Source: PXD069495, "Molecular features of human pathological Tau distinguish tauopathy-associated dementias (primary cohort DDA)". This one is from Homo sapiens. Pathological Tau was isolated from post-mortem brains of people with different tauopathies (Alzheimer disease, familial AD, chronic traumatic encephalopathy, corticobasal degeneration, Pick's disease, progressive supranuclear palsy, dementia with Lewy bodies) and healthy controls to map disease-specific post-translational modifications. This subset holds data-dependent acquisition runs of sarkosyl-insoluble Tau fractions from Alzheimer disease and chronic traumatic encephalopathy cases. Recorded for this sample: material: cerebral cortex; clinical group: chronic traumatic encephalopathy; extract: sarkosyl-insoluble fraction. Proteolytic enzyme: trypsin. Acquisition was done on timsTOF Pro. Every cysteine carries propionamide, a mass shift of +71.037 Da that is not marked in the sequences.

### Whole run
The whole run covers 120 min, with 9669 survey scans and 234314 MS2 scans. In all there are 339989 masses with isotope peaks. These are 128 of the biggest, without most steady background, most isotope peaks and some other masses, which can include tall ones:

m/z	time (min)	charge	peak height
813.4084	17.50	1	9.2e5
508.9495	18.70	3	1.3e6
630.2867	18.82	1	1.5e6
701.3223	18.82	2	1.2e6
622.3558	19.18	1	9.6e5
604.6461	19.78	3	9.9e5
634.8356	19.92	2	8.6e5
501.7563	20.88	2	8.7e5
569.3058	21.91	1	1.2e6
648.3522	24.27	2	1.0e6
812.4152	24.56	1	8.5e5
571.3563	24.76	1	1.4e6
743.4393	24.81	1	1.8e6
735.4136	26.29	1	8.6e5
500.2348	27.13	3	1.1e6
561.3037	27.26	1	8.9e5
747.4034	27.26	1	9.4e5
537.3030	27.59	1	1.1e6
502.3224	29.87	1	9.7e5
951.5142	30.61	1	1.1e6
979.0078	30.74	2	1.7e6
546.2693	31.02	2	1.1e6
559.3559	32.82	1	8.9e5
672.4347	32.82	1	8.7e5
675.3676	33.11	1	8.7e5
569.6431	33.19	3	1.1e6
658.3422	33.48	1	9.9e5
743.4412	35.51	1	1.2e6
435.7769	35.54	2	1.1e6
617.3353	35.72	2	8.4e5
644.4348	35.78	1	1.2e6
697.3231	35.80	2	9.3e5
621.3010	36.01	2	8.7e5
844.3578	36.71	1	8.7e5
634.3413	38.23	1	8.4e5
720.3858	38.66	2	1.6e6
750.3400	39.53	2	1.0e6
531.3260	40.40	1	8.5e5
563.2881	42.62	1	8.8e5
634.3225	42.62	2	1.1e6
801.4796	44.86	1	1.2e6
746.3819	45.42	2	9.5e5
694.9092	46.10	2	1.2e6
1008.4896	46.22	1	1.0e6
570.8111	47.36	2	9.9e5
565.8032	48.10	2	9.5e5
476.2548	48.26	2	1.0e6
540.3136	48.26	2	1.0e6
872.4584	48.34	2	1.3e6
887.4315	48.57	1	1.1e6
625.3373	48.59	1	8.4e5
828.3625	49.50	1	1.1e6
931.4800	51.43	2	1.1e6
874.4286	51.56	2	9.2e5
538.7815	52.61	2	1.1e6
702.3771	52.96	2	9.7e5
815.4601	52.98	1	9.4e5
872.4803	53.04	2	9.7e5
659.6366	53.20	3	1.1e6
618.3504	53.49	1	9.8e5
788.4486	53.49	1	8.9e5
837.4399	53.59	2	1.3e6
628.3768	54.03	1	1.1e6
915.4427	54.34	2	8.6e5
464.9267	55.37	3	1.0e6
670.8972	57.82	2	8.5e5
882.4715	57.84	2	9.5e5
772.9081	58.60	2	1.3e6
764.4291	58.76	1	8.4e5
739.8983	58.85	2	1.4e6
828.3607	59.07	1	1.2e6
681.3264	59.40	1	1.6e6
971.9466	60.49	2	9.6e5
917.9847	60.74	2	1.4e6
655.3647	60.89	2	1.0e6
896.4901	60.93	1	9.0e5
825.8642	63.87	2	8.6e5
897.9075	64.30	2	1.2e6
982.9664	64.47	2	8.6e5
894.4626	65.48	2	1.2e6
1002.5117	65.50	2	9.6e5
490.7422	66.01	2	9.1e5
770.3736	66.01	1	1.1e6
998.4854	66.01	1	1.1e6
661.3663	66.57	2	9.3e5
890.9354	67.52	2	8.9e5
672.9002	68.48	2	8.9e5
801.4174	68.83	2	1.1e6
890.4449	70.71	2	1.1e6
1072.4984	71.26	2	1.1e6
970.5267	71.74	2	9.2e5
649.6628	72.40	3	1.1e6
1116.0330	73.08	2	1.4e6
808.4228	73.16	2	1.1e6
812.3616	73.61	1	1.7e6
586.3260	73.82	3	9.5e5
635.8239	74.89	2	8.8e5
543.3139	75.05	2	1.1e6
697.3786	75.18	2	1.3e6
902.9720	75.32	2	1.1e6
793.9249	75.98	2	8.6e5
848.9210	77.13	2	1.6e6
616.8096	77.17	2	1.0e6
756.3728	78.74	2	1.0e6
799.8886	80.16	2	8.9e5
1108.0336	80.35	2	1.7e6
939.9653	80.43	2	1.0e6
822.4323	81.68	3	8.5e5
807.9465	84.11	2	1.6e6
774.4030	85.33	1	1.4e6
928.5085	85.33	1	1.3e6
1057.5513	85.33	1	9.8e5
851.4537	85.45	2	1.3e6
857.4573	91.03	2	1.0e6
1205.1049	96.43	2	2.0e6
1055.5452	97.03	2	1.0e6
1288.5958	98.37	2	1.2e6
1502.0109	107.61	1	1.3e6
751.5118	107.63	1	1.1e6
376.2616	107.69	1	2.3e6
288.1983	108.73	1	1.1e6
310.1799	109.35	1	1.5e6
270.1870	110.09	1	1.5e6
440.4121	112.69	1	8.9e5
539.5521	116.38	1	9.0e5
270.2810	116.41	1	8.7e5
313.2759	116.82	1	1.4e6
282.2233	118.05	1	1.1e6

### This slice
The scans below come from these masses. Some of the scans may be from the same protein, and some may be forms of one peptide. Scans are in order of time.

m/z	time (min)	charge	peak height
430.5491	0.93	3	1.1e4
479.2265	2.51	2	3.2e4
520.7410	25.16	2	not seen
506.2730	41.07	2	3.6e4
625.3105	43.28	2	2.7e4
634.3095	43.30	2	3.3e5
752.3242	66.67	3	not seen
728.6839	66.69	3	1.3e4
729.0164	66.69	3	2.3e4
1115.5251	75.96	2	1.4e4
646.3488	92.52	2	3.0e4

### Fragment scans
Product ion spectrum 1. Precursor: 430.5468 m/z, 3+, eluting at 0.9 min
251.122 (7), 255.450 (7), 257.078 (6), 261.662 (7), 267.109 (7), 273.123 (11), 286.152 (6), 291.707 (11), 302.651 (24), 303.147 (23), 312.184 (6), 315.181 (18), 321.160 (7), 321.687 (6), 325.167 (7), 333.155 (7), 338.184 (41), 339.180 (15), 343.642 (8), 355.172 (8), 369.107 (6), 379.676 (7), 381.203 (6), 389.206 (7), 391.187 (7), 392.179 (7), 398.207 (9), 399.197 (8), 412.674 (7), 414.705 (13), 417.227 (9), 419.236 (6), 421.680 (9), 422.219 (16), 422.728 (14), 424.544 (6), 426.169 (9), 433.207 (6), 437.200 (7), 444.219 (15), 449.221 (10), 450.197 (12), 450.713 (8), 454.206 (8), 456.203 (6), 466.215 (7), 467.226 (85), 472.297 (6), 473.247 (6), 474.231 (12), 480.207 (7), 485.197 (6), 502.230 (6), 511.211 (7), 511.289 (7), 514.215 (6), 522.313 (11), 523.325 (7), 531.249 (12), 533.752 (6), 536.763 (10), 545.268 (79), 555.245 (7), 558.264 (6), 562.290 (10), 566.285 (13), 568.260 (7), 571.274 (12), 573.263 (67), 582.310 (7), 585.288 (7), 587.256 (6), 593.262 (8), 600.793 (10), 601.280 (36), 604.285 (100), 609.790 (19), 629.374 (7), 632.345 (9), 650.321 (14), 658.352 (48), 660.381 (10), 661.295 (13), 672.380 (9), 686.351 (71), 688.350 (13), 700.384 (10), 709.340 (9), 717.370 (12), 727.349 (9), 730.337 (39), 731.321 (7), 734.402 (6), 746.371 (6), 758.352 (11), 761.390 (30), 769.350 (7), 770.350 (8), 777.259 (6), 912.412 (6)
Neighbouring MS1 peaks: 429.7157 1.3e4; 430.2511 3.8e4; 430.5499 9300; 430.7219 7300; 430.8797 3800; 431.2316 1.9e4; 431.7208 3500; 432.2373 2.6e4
Potential peptides: {"ASREEIHEYR": "confident"}
Source protein: Alpha-internexin (INA, Q16352)
Assignments: 338.184 = y2 +YR, 467.226 = y3 +E, 604.285 = y4 +H, 302.651 = y4^2, 717.370 = y5 +I, 566.285 = y8^2 +REE, 609.790 = y9^2 +S, 315.181 = b3 +ASR, 444.219 = b4 +E, 573.263 = b5 +E, 686.351 = b6 +I, 558.264 = b9^2 +HEY, 321.160 = y2-17, 449.221 = y3-18, 450.197 = y3-17, 587.256 = y4-17, 414.705 = y6-18^2, 600.793 = y9-18^2, 601.280 = y9-17^2, 555.245 = b5-18, 545.268 = a5, 658.352 = a6, 424.544 = p-18^3, 267.109 = internal HE, 286.152 = internal RE, 502.230 = internal SREE

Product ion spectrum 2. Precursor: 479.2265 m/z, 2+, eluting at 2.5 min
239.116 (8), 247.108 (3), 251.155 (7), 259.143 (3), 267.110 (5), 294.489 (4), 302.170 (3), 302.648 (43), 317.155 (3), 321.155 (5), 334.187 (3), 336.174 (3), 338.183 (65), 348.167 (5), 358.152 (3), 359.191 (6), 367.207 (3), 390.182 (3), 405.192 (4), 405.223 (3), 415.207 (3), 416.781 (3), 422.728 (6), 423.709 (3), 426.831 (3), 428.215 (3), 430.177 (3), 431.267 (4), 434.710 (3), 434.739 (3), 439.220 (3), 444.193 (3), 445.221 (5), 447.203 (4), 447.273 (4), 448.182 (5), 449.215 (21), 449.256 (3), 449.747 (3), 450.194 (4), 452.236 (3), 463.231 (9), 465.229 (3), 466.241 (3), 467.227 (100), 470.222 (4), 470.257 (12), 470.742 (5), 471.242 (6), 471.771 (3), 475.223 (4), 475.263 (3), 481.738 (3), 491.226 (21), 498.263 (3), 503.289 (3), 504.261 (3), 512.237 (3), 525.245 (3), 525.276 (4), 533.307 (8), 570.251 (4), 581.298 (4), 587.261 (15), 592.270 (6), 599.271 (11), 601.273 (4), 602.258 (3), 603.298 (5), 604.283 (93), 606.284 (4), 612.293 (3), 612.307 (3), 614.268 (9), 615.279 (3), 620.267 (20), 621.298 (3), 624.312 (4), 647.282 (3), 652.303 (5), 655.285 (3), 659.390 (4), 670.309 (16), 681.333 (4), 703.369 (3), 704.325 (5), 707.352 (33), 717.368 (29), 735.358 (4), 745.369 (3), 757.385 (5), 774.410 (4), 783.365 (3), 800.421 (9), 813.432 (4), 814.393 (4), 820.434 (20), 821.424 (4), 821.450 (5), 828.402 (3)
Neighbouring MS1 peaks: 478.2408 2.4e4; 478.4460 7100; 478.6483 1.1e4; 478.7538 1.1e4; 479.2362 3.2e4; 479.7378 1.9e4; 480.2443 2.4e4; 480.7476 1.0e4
Compared with scan 1, the neutral mass is about 332.18 Da lighter. Recurring here: that scan's y2, y3, y4, y4^2 and y5.
Potential peptides: {"E[Dehydrated]EIHEYR": "likely", "EE[Dehydrated]IHEYR": "unlikely"}
The peaks do not settle the modification site.
Source protein: Alpha-internexin (INA, Q16352)
Assignments, taking the likeliest candidate: 338.183 = y2 +YR, 467.227 = y3 +E, 604.283 = y4 +H, 302.648 = y4^2, 717.368 = y5 +I, 359.191 = y5^2, 423.709 = y6^2 +E, 491.226 = b4, 620.267 = b5 +E, 321.155 = y2-17, 449.215 = y3-18, 450.194 = y3-17, 587.261 = y4-17, 828.402 = y6-18, 602.258 = b5-18, 463.231 = a4, 592.270 = a5, 470.222 = p-18^2, 239.116 = internal HE-28, 267.110 = internal HE

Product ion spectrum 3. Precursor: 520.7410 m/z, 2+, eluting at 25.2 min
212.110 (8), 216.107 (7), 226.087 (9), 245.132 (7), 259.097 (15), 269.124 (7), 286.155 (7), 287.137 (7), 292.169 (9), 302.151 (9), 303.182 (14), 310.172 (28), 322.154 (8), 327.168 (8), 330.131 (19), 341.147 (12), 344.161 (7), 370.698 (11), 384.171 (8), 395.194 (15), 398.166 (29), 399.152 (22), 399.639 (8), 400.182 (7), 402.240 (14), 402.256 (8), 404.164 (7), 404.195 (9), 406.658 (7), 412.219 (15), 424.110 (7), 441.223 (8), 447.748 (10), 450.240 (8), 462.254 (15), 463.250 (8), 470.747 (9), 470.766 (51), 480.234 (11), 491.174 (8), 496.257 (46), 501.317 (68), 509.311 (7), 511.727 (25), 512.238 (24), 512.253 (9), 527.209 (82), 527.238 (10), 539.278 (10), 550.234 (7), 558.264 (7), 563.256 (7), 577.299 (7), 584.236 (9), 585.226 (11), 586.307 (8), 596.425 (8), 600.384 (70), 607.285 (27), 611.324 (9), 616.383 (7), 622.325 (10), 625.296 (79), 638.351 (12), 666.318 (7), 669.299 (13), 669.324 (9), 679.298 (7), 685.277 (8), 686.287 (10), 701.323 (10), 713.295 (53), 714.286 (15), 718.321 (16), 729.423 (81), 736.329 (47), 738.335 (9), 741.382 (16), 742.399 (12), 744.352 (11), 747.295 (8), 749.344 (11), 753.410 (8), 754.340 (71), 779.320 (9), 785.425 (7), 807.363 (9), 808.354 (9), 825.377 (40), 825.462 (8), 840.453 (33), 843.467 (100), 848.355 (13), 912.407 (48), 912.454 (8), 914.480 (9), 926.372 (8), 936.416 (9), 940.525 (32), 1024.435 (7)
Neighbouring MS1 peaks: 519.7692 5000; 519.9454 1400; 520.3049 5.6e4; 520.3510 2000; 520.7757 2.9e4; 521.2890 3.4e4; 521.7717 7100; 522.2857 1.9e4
Potential peptides: {"QSAEEWYK": "confident"}
Source protein: Alpha-internexin (INA, Q16352)
Assignments: 310.172 = y2 +YK, 496.257 = y3 +W, 625.296 = y4 +E, 754.340 = y5 +E, 825.377 = y6 +A, 912.407 = y7 +S, 287.137 = b3 +QSA, 607.285 = y4-18, 736.329 = y5-18, 807.363 = y6-18, 808.354 = y6-17, 269.124 = b3-18, 398.166 = b4-18, 399.152 = b4-17, 527.209 = b5-18, 713.295 = b6-18, 714.286 = b6-17, 511.727 = p-18^2, 330.131 = internal AEE

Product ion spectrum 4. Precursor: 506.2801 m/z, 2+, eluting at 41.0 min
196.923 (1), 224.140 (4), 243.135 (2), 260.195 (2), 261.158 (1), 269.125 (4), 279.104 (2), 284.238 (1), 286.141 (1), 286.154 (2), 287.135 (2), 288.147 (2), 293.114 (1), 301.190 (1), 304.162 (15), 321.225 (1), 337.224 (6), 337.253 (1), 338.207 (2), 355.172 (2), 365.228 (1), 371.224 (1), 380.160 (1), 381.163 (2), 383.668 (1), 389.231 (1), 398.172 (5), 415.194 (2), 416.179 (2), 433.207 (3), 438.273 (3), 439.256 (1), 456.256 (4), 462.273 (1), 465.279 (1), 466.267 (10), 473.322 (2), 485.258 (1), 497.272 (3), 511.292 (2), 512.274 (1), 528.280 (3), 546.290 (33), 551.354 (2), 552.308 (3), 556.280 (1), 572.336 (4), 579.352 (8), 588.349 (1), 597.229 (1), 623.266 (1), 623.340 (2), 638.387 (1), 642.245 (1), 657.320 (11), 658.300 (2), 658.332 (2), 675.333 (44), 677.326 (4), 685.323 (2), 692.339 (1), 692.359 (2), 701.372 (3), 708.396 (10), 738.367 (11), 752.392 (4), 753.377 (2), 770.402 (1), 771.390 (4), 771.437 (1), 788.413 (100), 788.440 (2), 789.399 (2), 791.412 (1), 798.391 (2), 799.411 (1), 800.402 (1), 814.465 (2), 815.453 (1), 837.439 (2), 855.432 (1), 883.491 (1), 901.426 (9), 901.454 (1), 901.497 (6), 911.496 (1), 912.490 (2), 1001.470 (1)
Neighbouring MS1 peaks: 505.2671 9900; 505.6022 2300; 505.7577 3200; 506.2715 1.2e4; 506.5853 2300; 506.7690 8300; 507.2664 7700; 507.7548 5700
Potential peptides: unassigned

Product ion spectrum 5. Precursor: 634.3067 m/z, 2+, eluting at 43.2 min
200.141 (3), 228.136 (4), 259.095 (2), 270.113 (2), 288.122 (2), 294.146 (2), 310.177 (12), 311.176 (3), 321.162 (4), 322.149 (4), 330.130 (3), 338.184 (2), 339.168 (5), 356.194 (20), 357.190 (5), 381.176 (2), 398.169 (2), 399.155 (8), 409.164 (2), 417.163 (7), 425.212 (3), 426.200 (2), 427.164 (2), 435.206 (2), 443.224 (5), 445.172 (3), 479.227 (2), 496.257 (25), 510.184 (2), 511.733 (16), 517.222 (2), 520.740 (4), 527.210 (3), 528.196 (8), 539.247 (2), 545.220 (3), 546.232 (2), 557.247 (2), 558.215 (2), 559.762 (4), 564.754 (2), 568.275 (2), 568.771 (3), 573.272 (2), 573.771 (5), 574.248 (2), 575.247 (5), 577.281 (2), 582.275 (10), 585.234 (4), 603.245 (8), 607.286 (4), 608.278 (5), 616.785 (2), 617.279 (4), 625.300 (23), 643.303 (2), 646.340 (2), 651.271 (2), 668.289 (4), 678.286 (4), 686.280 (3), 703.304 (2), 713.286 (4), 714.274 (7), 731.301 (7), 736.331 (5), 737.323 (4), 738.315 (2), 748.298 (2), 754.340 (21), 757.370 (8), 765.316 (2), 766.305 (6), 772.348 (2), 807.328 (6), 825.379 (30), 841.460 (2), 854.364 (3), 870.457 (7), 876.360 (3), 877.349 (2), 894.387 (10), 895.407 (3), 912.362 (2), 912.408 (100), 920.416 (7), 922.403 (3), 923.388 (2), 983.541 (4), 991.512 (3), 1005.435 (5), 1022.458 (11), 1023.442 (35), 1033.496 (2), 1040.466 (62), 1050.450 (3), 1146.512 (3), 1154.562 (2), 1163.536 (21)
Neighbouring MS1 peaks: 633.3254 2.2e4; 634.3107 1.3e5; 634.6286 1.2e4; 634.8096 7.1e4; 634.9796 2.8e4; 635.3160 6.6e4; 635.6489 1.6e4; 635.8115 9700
Compared with scan 3, the neutral mass is about 227.13 Da heavier. The peaks in common include that scan's y2, y3, y4, y5, y6 and y7.
Potential peptides: {"NLQSAEEWYK": "confident"}
Source protein: Alpha-internexin (INA, Q16352)
Assignments: 310.177 = y2 +YK, 496.257 = y3 +W, 625.300 = y4 +E, 754.340 = y5 +E, 825.379 = y6 +A, 912.408 = y7 +S, 1040.466 = y8 +Q, 520.740 = y8^2, 577.281 = y9^2 +L, 228.136 = b2 +NL, 356.194 = b3 +Q, 443.224 = b4 +S, 643.303 = b6 +AE, 772.348 = b7 +E, 479.227 = y3-17, 607.286 = y4-18, 608.278 = y4-17, 736.331 = y5-18, 737.323 = y5-17, 1022.458 = y8-18, 1023.442 = y8-17, 511.733 = y8-18^2, 568.275 = y9-18^2, 568.771 = y9-17^2, 338.184 = b3-18, 339.168 = b3-17, 425.212 = b4-18, 426.200 = b4-17, 200.141 = a2, 259.095 = internal EE, 288.122 = internal SAE, 330.130 = internal AEE, 417.163 = internal SAEE, 427.164 = internal EEW-18, 445.172 = internal EEW
Likely co-fragmented peptide: KLEEEQIILEDQNCK, 3+, precursor 634.99. Ions: 321.162 = y2, 435.206 = y3, 678.286 = y5, 757.370 = b6, 807.328 = y6, 870.457 = b7, 920.416 = y7, 983.541 = b8, 1033.496 = y8

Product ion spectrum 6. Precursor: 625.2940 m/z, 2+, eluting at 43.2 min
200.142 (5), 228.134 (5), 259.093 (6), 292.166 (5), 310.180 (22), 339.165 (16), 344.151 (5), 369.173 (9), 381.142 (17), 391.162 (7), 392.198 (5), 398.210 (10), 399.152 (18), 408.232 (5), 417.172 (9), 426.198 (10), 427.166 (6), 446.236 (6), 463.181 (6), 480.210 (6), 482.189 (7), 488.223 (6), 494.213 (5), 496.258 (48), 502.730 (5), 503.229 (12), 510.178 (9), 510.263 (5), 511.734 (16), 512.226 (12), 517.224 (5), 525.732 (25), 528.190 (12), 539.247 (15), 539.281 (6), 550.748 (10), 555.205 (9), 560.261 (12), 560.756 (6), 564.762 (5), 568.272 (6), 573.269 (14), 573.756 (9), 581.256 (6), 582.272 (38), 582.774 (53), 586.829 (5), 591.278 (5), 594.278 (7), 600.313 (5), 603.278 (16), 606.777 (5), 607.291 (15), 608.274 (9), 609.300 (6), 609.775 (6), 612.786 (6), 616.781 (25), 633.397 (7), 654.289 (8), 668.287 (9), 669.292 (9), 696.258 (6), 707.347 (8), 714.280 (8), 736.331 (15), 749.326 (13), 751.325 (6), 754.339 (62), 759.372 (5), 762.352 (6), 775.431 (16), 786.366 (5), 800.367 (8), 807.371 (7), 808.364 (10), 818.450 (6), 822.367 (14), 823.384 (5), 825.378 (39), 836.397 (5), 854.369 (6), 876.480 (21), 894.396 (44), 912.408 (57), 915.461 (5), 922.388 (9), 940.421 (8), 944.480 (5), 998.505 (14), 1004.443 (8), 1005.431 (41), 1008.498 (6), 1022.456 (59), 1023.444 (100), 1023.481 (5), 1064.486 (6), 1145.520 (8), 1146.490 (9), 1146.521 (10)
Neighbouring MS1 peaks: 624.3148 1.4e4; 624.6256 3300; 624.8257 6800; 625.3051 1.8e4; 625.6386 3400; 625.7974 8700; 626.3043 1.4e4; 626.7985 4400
Against scan 5, this peptide measures about 18.03 Da lighter. Recurring here: scan 5's b2, y2 and y6. Shifted by that mass, divided by the ion's charge: scan 5's b7 to 754.339, y7 to 894.396, y8 to 1022.456, y8^2 to 511.734, y9^2 to 568.272.
Potential peptides: {"NLQS[Dehydrated]AEEWYK": "likely"}
Source protein: Alpha-internexin (INA, Q16352), if the peptide is right
Assignments: 310.180 = y2 +YK, 825.378 = y6, 894.396 = y7 +S[Dehydrated], 1022.456 = y8 +Q, 511.734 = y8^2, 568.272 = y9^2 +L, 228.134 = b2 +NL, 496.258 = b5 +QS[Dehydrated]A, 754.339 = b7 +EE, 940.421 = b8 +W, 292.166 = y2-18, 807.371 = y6-18, 808.364 = y6-17, 1004.443 = y8-18, 1005.431 = y8-17, 502.730 = y8-18^2, 503.229 = y8-17^2, 339.165 = b3-17, 607.291 = b6-18, 608.274 = b6-17, 736.331 = b7-18, 922.388 = b8-18, 200.142 = a2, 616.781 = p-17^2, 399.152 = internal S[Dehydrated]AEE

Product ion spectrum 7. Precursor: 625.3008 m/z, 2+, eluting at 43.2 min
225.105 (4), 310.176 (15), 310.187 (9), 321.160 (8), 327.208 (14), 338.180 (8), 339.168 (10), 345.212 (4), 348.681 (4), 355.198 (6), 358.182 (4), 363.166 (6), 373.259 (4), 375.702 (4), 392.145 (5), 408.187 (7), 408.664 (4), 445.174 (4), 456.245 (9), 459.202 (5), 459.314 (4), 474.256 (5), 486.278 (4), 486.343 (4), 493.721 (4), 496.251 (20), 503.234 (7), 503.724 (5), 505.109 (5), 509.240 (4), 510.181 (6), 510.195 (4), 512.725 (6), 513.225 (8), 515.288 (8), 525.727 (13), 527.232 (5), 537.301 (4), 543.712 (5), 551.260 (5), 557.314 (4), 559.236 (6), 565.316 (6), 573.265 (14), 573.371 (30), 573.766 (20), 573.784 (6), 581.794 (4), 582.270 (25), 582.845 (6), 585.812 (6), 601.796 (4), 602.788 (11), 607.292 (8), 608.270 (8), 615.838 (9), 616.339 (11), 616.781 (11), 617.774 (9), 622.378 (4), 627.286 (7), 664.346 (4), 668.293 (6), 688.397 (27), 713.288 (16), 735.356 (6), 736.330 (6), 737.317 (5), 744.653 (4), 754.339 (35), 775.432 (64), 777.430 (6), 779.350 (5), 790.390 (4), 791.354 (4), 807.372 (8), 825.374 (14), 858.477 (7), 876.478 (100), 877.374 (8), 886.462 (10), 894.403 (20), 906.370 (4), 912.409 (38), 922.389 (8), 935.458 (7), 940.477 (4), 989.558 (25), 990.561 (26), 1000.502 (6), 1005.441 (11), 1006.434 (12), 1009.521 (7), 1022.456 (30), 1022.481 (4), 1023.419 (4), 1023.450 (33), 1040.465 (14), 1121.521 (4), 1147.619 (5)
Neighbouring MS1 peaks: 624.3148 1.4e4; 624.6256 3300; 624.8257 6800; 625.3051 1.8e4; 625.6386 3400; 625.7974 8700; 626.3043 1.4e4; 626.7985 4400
Potential peptides: unassigned

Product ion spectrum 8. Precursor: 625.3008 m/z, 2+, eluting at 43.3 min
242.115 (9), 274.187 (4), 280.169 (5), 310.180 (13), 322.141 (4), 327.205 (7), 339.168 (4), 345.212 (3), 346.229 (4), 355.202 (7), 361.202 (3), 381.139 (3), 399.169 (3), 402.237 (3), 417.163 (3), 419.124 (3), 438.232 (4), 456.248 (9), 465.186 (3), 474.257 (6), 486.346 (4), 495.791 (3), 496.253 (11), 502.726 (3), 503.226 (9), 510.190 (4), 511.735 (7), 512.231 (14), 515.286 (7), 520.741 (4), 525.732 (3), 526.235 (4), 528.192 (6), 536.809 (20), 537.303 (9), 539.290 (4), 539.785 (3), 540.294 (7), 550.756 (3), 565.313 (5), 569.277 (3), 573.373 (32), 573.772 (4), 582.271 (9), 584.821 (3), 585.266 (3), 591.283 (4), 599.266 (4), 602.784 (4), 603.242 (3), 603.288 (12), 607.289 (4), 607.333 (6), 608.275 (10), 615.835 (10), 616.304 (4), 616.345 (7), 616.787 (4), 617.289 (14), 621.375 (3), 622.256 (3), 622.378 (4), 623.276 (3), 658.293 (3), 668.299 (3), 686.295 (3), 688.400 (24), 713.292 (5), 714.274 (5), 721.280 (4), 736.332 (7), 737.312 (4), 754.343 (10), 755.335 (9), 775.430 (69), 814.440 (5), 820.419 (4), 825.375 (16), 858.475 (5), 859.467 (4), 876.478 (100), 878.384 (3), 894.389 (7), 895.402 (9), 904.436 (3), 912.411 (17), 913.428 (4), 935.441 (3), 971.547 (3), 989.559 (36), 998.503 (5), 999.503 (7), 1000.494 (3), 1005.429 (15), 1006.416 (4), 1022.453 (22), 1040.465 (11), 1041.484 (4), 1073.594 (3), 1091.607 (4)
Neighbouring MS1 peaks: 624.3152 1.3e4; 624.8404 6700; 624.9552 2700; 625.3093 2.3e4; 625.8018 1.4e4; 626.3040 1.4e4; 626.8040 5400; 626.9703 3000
Potential peptides: unidentified

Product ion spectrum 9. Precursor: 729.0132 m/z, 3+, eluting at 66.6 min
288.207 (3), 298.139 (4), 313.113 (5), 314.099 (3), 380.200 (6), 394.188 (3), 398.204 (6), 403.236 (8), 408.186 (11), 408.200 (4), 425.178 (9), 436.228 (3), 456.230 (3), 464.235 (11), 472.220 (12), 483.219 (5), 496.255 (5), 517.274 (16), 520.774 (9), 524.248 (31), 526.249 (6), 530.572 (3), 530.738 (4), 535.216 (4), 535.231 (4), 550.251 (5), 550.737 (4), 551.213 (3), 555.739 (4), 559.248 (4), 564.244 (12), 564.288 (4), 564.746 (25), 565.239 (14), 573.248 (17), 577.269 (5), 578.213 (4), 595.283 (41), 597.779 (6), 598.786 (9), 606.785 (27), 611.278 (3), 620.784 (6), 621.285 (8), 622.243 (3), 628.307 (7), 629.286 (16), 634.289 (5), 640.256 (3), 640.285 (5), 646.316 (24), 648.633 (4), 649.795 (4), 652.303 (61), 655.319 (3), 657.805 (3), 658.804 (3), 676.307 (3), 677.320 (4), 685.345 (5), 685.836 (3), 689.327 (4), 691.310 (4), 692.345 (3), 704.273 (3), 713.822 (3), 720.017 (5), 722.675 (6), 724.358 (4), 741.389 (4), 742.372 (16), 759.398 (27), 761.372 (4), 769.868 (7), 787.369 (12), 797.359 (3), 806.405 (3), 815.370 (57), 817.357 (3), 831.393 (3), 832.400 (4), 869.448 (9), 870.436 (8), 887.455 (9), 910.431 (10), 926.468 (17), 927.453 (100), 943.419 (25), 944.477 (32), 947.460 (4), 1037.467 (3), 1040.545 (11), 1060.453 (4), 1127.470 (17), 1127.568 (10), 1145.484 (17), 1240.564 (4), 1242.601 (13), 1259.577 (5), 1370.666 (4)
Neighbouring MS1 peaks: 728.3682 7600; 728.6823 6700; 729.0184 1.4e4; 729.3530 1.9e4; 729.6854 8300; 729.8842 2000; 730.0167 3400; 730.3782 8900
Potential peptides: unassigned

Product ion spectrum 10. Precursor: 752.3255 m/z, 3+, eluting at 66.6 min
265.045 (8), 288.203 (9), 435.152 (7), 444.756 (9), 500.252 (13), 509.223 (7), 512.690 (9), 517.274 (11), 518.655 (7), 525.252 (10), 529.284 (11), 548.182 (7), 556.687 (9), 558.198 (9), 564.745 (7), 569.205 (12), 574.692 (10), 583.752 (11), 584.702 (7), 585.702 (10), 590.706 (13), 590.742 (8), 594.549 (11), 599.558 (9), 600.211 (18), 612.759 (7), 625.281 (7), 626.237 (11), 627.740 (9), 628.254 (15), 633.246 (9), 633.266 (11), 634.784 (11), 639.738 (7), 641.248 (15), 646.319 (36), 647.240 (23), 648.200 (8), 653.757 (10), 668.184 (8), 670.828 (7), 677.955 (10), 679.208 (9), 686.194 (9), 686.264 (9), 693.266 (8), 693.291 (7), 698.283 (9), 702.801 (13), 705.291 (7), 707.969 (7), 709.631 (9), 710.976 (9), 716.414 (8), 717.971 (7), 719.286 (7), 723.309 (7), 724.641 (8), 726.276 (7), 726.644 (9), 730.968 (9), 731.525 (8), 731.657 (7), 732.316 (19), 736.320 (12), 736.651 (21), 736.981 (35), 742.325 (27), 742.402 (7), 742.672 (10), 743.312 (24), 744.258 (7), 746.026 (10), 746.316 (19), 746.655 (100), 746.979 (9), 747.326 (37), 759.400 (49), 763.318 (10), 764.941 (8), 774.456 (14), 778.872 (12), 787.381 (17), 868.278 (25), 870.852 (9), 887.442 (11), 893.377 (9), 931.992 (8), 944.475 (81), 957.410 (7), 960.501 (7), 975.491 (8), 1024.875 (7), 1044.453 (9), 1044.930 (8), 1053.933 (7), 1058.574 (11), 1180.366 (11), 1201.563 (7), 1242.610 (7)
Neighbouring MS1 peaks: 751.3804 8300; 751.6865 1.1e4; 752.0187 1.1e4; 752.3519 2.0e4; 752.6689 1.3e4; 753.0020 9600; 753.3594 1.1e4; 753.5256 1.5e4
Potential peptides: {"HSAEVAGYQDSIGQLENDLR with an iron(III) ion in place of three protons (+52.911 Da); the site is not settled": "possible"}
Source protein: Alpha-internexin (INA, Q16352), if the peptide is right
Assignments: 288.203 = y2 +LR, 517.274 = y4 +ND, 646.319 = y5 +E, 759.400 = y6 +L, 887.442 = y7 +Q, 944.475 = y8 +G, 529.284 = y9^2 +I, 648.200 = b6, 868.278 = b8 +GY, 500.252 = y4-17, 1242.610 = y11-17, 1180.366 = b11-18, 590.706 = b11-18^2, 647.240 = b12-18^2, 746.316 = p-18^3, 746.655 = p-17^3

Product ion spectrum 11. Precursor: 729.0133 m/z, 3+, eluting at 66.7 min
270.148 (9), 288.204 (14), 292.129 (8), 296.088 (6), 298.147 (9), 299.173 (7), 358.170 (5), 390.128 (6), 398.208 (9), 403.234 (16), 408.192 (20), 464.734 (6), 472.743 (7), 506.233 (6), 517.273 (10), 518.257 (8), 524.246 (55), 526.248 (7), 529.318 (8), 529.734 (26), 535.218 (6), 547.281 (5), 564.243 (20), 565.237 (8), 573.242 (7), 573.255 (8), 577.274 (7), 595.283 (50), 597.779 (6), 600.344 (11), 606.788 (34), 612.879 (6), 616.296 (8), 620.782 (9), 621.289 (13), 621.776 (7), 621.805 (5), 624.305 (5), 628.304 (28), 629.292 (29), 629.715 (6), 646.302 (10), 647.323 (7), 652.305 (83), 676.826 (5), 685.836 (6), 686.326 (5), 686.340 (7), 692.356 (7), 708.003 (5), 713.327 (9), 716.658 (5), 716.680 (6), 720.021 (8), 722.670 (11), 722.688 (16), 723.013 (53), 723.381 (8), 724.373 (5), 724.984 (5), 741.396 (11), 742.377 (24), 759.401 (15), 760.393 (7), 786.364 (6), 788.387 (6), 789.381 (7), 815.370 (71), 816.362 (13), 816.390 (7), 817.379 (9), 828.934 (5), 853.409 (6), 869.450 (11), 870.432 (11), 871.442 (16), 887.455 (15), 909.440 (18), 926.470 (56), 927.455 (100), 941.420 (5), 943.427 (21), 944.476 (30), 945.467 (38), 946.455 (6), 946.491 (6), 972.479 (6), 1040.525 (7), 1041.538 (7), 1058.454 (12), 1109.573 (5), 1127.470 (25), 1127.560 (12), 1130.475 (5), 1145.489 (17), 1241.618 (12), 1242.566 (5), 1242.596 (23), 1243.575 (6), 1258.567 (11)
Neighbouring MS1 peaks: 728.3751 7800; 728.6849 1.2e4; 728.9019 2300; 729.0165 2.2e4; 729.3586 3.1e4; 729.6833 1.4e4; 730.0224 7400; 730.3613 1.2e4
Potential peptides: unidentified

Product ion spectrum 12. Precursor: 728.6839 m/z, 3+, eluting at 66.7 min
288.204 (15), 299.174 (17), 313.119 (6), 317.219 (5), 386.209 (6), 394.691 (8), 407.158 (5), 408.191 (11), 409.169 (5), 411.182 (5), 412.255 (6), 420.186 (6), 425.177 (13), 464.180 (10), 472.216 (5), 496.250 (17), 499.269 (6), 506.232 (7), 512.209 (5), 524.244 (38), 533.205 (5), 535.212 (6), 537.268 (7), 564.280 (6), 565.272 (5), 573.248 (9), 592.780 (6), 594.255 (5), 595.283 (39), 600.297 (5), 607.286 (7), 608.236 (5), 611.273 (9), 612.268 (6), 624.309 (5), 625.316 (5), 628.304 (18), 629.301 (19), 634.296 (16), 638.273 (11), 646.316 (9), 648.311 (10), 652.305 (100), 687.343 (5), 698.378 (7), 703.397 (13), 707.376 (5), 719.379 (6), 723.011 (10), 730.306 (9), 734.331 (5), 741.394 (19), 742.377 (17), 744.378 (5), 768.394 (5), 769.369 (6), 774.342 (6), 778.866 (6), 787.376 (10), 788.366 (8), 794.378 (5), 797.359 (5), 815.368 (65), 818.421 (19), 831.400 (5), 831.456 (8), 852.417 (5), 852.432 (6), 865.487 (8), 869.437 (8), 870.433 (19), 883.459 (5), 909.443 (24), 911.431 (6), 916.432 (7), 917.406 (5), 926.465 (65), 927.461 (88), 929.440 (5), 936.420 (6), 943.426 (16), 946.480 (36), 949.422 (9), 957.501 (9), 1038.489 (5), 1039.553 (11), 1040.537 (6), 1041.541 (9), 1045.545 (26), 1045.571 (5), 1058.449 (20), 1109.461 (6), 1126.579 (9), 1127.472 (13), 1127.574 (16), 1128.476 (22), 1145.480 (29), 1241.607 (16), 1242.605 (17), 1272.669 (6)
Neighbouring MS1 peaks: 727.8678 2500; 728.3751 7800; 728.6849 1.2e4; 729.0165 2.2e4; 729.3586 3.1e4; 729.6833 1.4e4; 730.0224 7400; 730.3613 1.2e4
Potential peptides: {"HSAEVAGYQDSIGQLEND[Dehydrated]LR": "likely", "HSAEVAGYQDSIGQLE[Dehydrated]NDLR": "unlikely"}
The peaks do not settle the modification site.
Source protein: Alpha-internexin (INA, Q16352)
Assignments, taking the likeliest candidate: 288.204 = y2 +LR, 499.269 = y4 +ND[Dehydrated], 628.304 = y5 +E, 741.394 = y6 +L, 869.437 = y7 +Q, 926.465 = y8 +G, 1039.553 = y9 +I, 1126.579 = y10 +S, 1241.607 = y11 +D, 425.177 = b4, 524.244 = b5 +V, 595.283 = b6 +A, 652.305 = b7 +G, 815.368 = b8 +Y, 408.191 = b8^2, 943.426 = b9 +Q, 472.216 = b9^2, 1058.449 = b10 +D, 1145.480 = b11 +S, 573.248 = b11^2, 778.866 = b15^2, 611.273 = y5-17, 852.417 = y7-17, 909.443 = y8-17, 506.232 = b5-18, 634.296 = b7-18, 797.359 = b8-18, 1127.472 = b11-18, 1128.476 = b11-17, 496.250 = a5, 624.309 = a7, 787.376 = a8, 723.011 = p-17^3, 407.158 = internal YQD, 412.255 = internal IGQL, 420.186 = internal AGYQ, 464.180 = internal GYQD, 1242.605 = y11 M+1

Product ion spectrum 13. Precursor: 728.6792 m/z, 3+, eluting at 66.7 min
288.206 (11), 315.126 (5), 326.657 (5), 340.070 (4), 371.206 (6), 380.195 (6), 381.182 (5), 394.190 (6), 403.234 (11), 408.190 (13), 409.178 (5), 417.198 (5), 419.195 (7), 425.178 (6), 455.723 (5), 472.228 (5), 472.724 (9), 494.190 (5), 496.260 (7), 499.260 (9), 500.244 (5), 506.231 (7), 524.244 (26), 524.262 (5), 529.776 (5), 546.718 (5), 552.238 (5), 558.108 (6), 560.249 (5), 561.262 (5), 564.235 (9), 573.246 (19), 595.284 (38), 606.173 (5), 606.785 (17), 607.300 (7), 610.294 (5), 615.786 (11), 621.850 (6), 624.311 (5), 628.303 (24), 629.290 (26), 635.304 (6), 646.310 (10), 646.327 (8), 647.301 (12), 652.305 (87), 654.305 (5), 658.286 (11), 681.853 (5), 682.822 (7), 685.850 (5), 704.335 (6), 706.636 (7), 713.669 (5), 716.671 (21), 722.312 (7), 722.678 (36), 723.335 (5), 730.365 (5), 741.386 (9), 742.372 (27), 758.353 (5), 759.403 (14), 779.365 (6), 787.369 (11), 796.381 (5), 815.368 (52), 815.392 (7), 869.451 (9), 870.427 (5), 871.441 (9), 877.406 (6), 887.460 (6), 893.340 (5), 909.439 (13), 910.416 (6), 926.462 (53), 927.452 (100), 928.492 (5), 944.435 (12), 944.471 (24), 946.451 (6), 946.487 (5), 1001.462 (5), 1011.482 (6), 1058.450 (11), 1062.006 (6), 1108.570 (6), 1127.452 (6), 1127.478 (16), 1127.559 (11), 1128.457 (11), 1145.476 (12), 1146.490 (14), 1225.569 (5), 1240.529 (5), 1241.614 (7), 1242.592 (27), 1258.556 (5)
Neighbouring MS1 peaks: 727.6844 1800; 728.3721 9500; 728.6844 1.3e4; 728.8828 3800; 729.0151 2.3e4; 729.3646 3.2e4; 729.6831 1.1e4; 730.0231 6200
Potential peptides: unassigned

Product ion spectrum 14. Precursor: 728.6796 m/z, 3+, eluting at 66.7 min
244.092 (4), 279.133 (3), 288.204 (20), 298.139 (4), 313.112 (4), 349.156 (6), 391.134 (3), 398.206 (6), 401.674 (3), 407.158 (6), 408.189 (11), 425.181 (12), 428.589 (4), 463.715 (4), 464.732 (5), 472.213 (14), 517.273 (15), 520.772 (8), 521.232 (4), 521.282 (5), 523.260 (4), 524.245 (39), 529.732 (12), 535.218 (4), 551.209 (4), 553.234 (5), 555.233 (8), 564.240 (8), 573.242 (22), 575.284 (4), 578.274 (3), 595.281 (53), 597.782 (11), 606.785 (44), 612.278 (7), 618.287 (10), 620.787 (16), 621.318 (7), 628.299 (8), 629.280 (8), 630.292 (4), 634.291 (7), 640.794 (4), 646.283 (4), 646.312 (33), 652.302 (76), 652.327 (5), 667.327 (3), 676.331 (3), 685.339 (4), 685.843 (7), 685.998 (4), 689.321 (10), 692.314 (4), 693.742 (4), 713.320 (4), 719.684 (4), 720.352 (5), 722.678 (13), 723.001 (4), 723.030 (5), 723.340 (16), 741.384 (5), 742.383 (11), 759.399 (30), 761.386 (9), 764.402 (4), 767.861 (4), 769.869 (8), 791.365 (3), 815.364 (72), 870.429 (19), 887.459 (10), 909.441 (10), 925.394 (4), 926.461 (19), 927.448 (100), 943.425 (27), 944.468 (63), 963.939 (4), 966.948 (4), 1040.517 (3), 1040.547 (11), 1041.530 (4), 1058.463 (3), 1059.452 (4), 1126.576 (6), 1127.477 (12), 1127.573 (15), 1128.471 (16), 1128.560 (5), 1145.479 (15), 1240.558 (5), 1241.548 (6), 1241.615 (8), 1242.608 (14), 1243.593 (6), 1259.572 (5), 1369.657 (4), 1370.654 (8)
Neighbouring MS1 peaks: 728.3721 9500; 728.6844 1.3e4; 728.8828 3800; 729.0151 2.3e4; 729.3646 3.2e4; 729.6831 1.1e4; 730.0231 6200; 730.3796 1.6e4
Potential peptides: no reliable match

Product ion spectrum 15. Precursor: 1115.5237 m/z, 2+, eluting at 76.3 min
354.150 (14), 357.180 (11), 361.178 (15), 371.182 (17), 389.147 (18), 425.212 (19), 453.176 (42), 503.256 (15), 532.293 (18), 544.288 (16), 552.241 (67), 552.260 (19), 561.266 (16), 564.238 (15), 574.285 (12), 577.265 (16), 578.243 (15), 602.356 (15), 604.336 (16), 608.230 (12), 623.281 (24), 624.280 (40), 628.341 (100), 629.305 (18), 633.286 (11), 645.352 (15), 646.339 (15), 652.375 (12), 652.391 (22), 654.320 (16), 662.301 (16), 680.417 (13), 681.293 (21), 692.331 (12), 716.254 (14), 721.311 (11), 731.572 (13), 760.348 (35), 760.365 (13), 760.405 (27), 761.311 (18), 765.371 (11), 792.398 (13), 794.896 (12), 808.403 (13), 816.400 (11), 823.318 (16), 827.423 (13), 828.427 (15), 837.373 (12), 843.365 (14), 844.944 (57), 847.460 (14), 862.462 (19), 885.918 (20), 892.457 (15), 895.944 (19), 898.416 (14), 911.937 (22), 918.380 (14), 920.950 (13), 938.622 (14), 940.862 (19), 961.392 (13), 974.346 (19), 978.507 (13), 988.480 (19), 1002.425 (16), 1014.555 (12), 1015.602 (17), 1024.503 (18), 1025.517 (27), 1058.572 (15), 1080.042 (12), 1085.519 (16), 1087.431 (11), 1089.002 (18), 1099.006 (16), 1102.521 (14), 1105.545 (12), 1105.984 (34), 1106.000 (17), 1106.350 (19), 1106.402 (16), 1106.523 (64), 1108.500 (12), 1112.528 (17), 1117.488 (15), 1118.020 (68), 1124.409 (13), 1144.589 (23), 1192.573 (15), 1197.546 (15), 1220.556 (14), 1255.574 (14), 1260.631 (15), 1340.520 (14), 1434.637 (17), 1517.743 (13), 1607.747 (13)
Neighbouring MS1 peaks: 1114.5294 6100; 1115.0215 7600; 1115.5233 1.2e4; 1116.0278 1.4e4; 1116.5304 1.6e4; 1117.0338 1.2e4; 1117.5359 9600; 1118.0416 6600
Potential peptides: unknown

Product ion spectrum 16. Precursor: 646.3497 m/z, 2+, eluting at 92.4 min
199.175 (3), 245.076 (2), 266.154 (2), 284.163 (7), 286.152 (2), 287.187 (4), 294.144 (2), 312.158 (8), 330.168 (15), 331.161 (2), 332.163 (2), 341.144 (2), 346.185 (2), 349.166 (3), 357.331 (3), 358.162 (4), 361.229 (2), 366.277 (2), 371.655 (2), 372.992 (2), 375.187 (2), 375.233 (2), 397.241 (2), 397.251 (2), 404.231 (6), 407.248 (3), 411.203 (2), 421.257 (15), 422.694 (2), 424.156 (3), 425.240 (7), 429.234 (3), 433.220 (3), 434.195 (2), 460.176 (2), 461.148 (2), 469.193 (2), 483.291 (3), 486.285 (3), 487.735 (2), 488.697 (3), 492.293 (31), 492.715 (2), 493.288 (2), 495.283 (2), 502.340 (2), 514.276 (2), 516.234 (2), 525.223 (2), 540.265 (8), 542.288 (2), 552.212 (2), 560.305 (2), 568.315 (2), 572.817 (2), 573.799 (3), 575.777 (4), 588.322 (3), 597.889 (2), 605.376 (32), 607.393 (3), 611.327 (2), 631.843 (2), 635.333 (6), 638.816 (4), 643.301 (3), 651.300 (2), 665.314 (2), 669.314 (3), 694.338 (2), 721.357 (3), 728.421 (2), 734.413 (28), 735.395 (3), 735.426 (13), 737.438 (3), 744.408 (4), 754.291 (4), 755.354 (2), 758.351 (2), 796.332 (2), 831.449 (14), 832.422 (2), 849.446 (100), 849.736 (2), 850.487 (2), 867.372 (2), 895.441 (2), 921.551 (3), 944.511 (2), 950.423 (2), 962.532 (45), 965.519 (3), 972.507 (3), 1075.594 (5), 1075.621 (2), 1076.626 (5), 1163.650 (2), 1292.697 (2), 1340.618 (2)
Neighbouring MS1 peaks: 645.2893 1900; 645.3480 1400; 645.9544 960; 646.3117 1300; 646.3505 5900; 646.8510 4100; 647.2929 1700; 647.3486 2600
Potential peptides: {"ESLLDELAFVR": "confident"}
Source protein: Alpha-internexin (INA, Q16352)
Assignments: 421.257 = y3 +FVR, 492.293 = y4 +A, 605.376 = y5 +L, 734.413 = y6 +E, 849.446 = y7 +D, 962.532 = y8 +L, 1075.621 = y9 +L, 330.168 = b3 +ESL, 404.231 = y3-17, 831.449 = y7-18, 832.422 = y7-17, 944.511 = y8-18, 572.817 = y10-18^2, 312.158 = b3-18, 425.240 = b4-18, 540.265 = b5-18, 669.314 = b6-18, 245.076 = internal DE, 358.162 = internal LDE, 429.234 = internal SLLD

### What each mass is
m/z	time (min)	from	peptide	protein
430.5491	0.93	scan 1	ASREEIHEYR	INA
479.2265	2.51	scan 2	E[Dehydrated]EIHEYR (site uncertain)	INA
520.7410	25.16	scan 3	QSAEEWYK	INA
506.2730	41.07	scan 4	unassigned	-
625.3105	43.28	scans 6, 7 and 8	NLQS[Dehydrated]AEEWYK (uncertain)	INA, if the peptide is right
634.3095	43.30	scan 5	NLQSAEEWYK	INA
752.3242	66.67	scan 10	HSAEVAGYQDSIGQLENDLR with an iron(III) ion in place of three protons (+52.911 Da) (unlocalised) (only a guess)	INA, if the peptide is right
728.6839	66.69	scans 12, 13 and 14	HSAEVAGYQDSIGQLEND[Dehydrated]LR (site uncertain)	INA
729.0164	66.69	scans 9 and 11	unassigned	-
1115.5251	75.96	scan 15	unassigned	-
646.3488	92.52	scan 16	ESLLDELAFVR	INA

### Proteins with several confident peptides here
- Scans 1, 2, 3, 5, 12 and 16: 6 peptides of Alpha-internexin (INA, Q16352). These scans cover residues 218-228, 279-288, 307-316 and 347-366 of its 499 residues. Scans 6 and 10 may belong here too.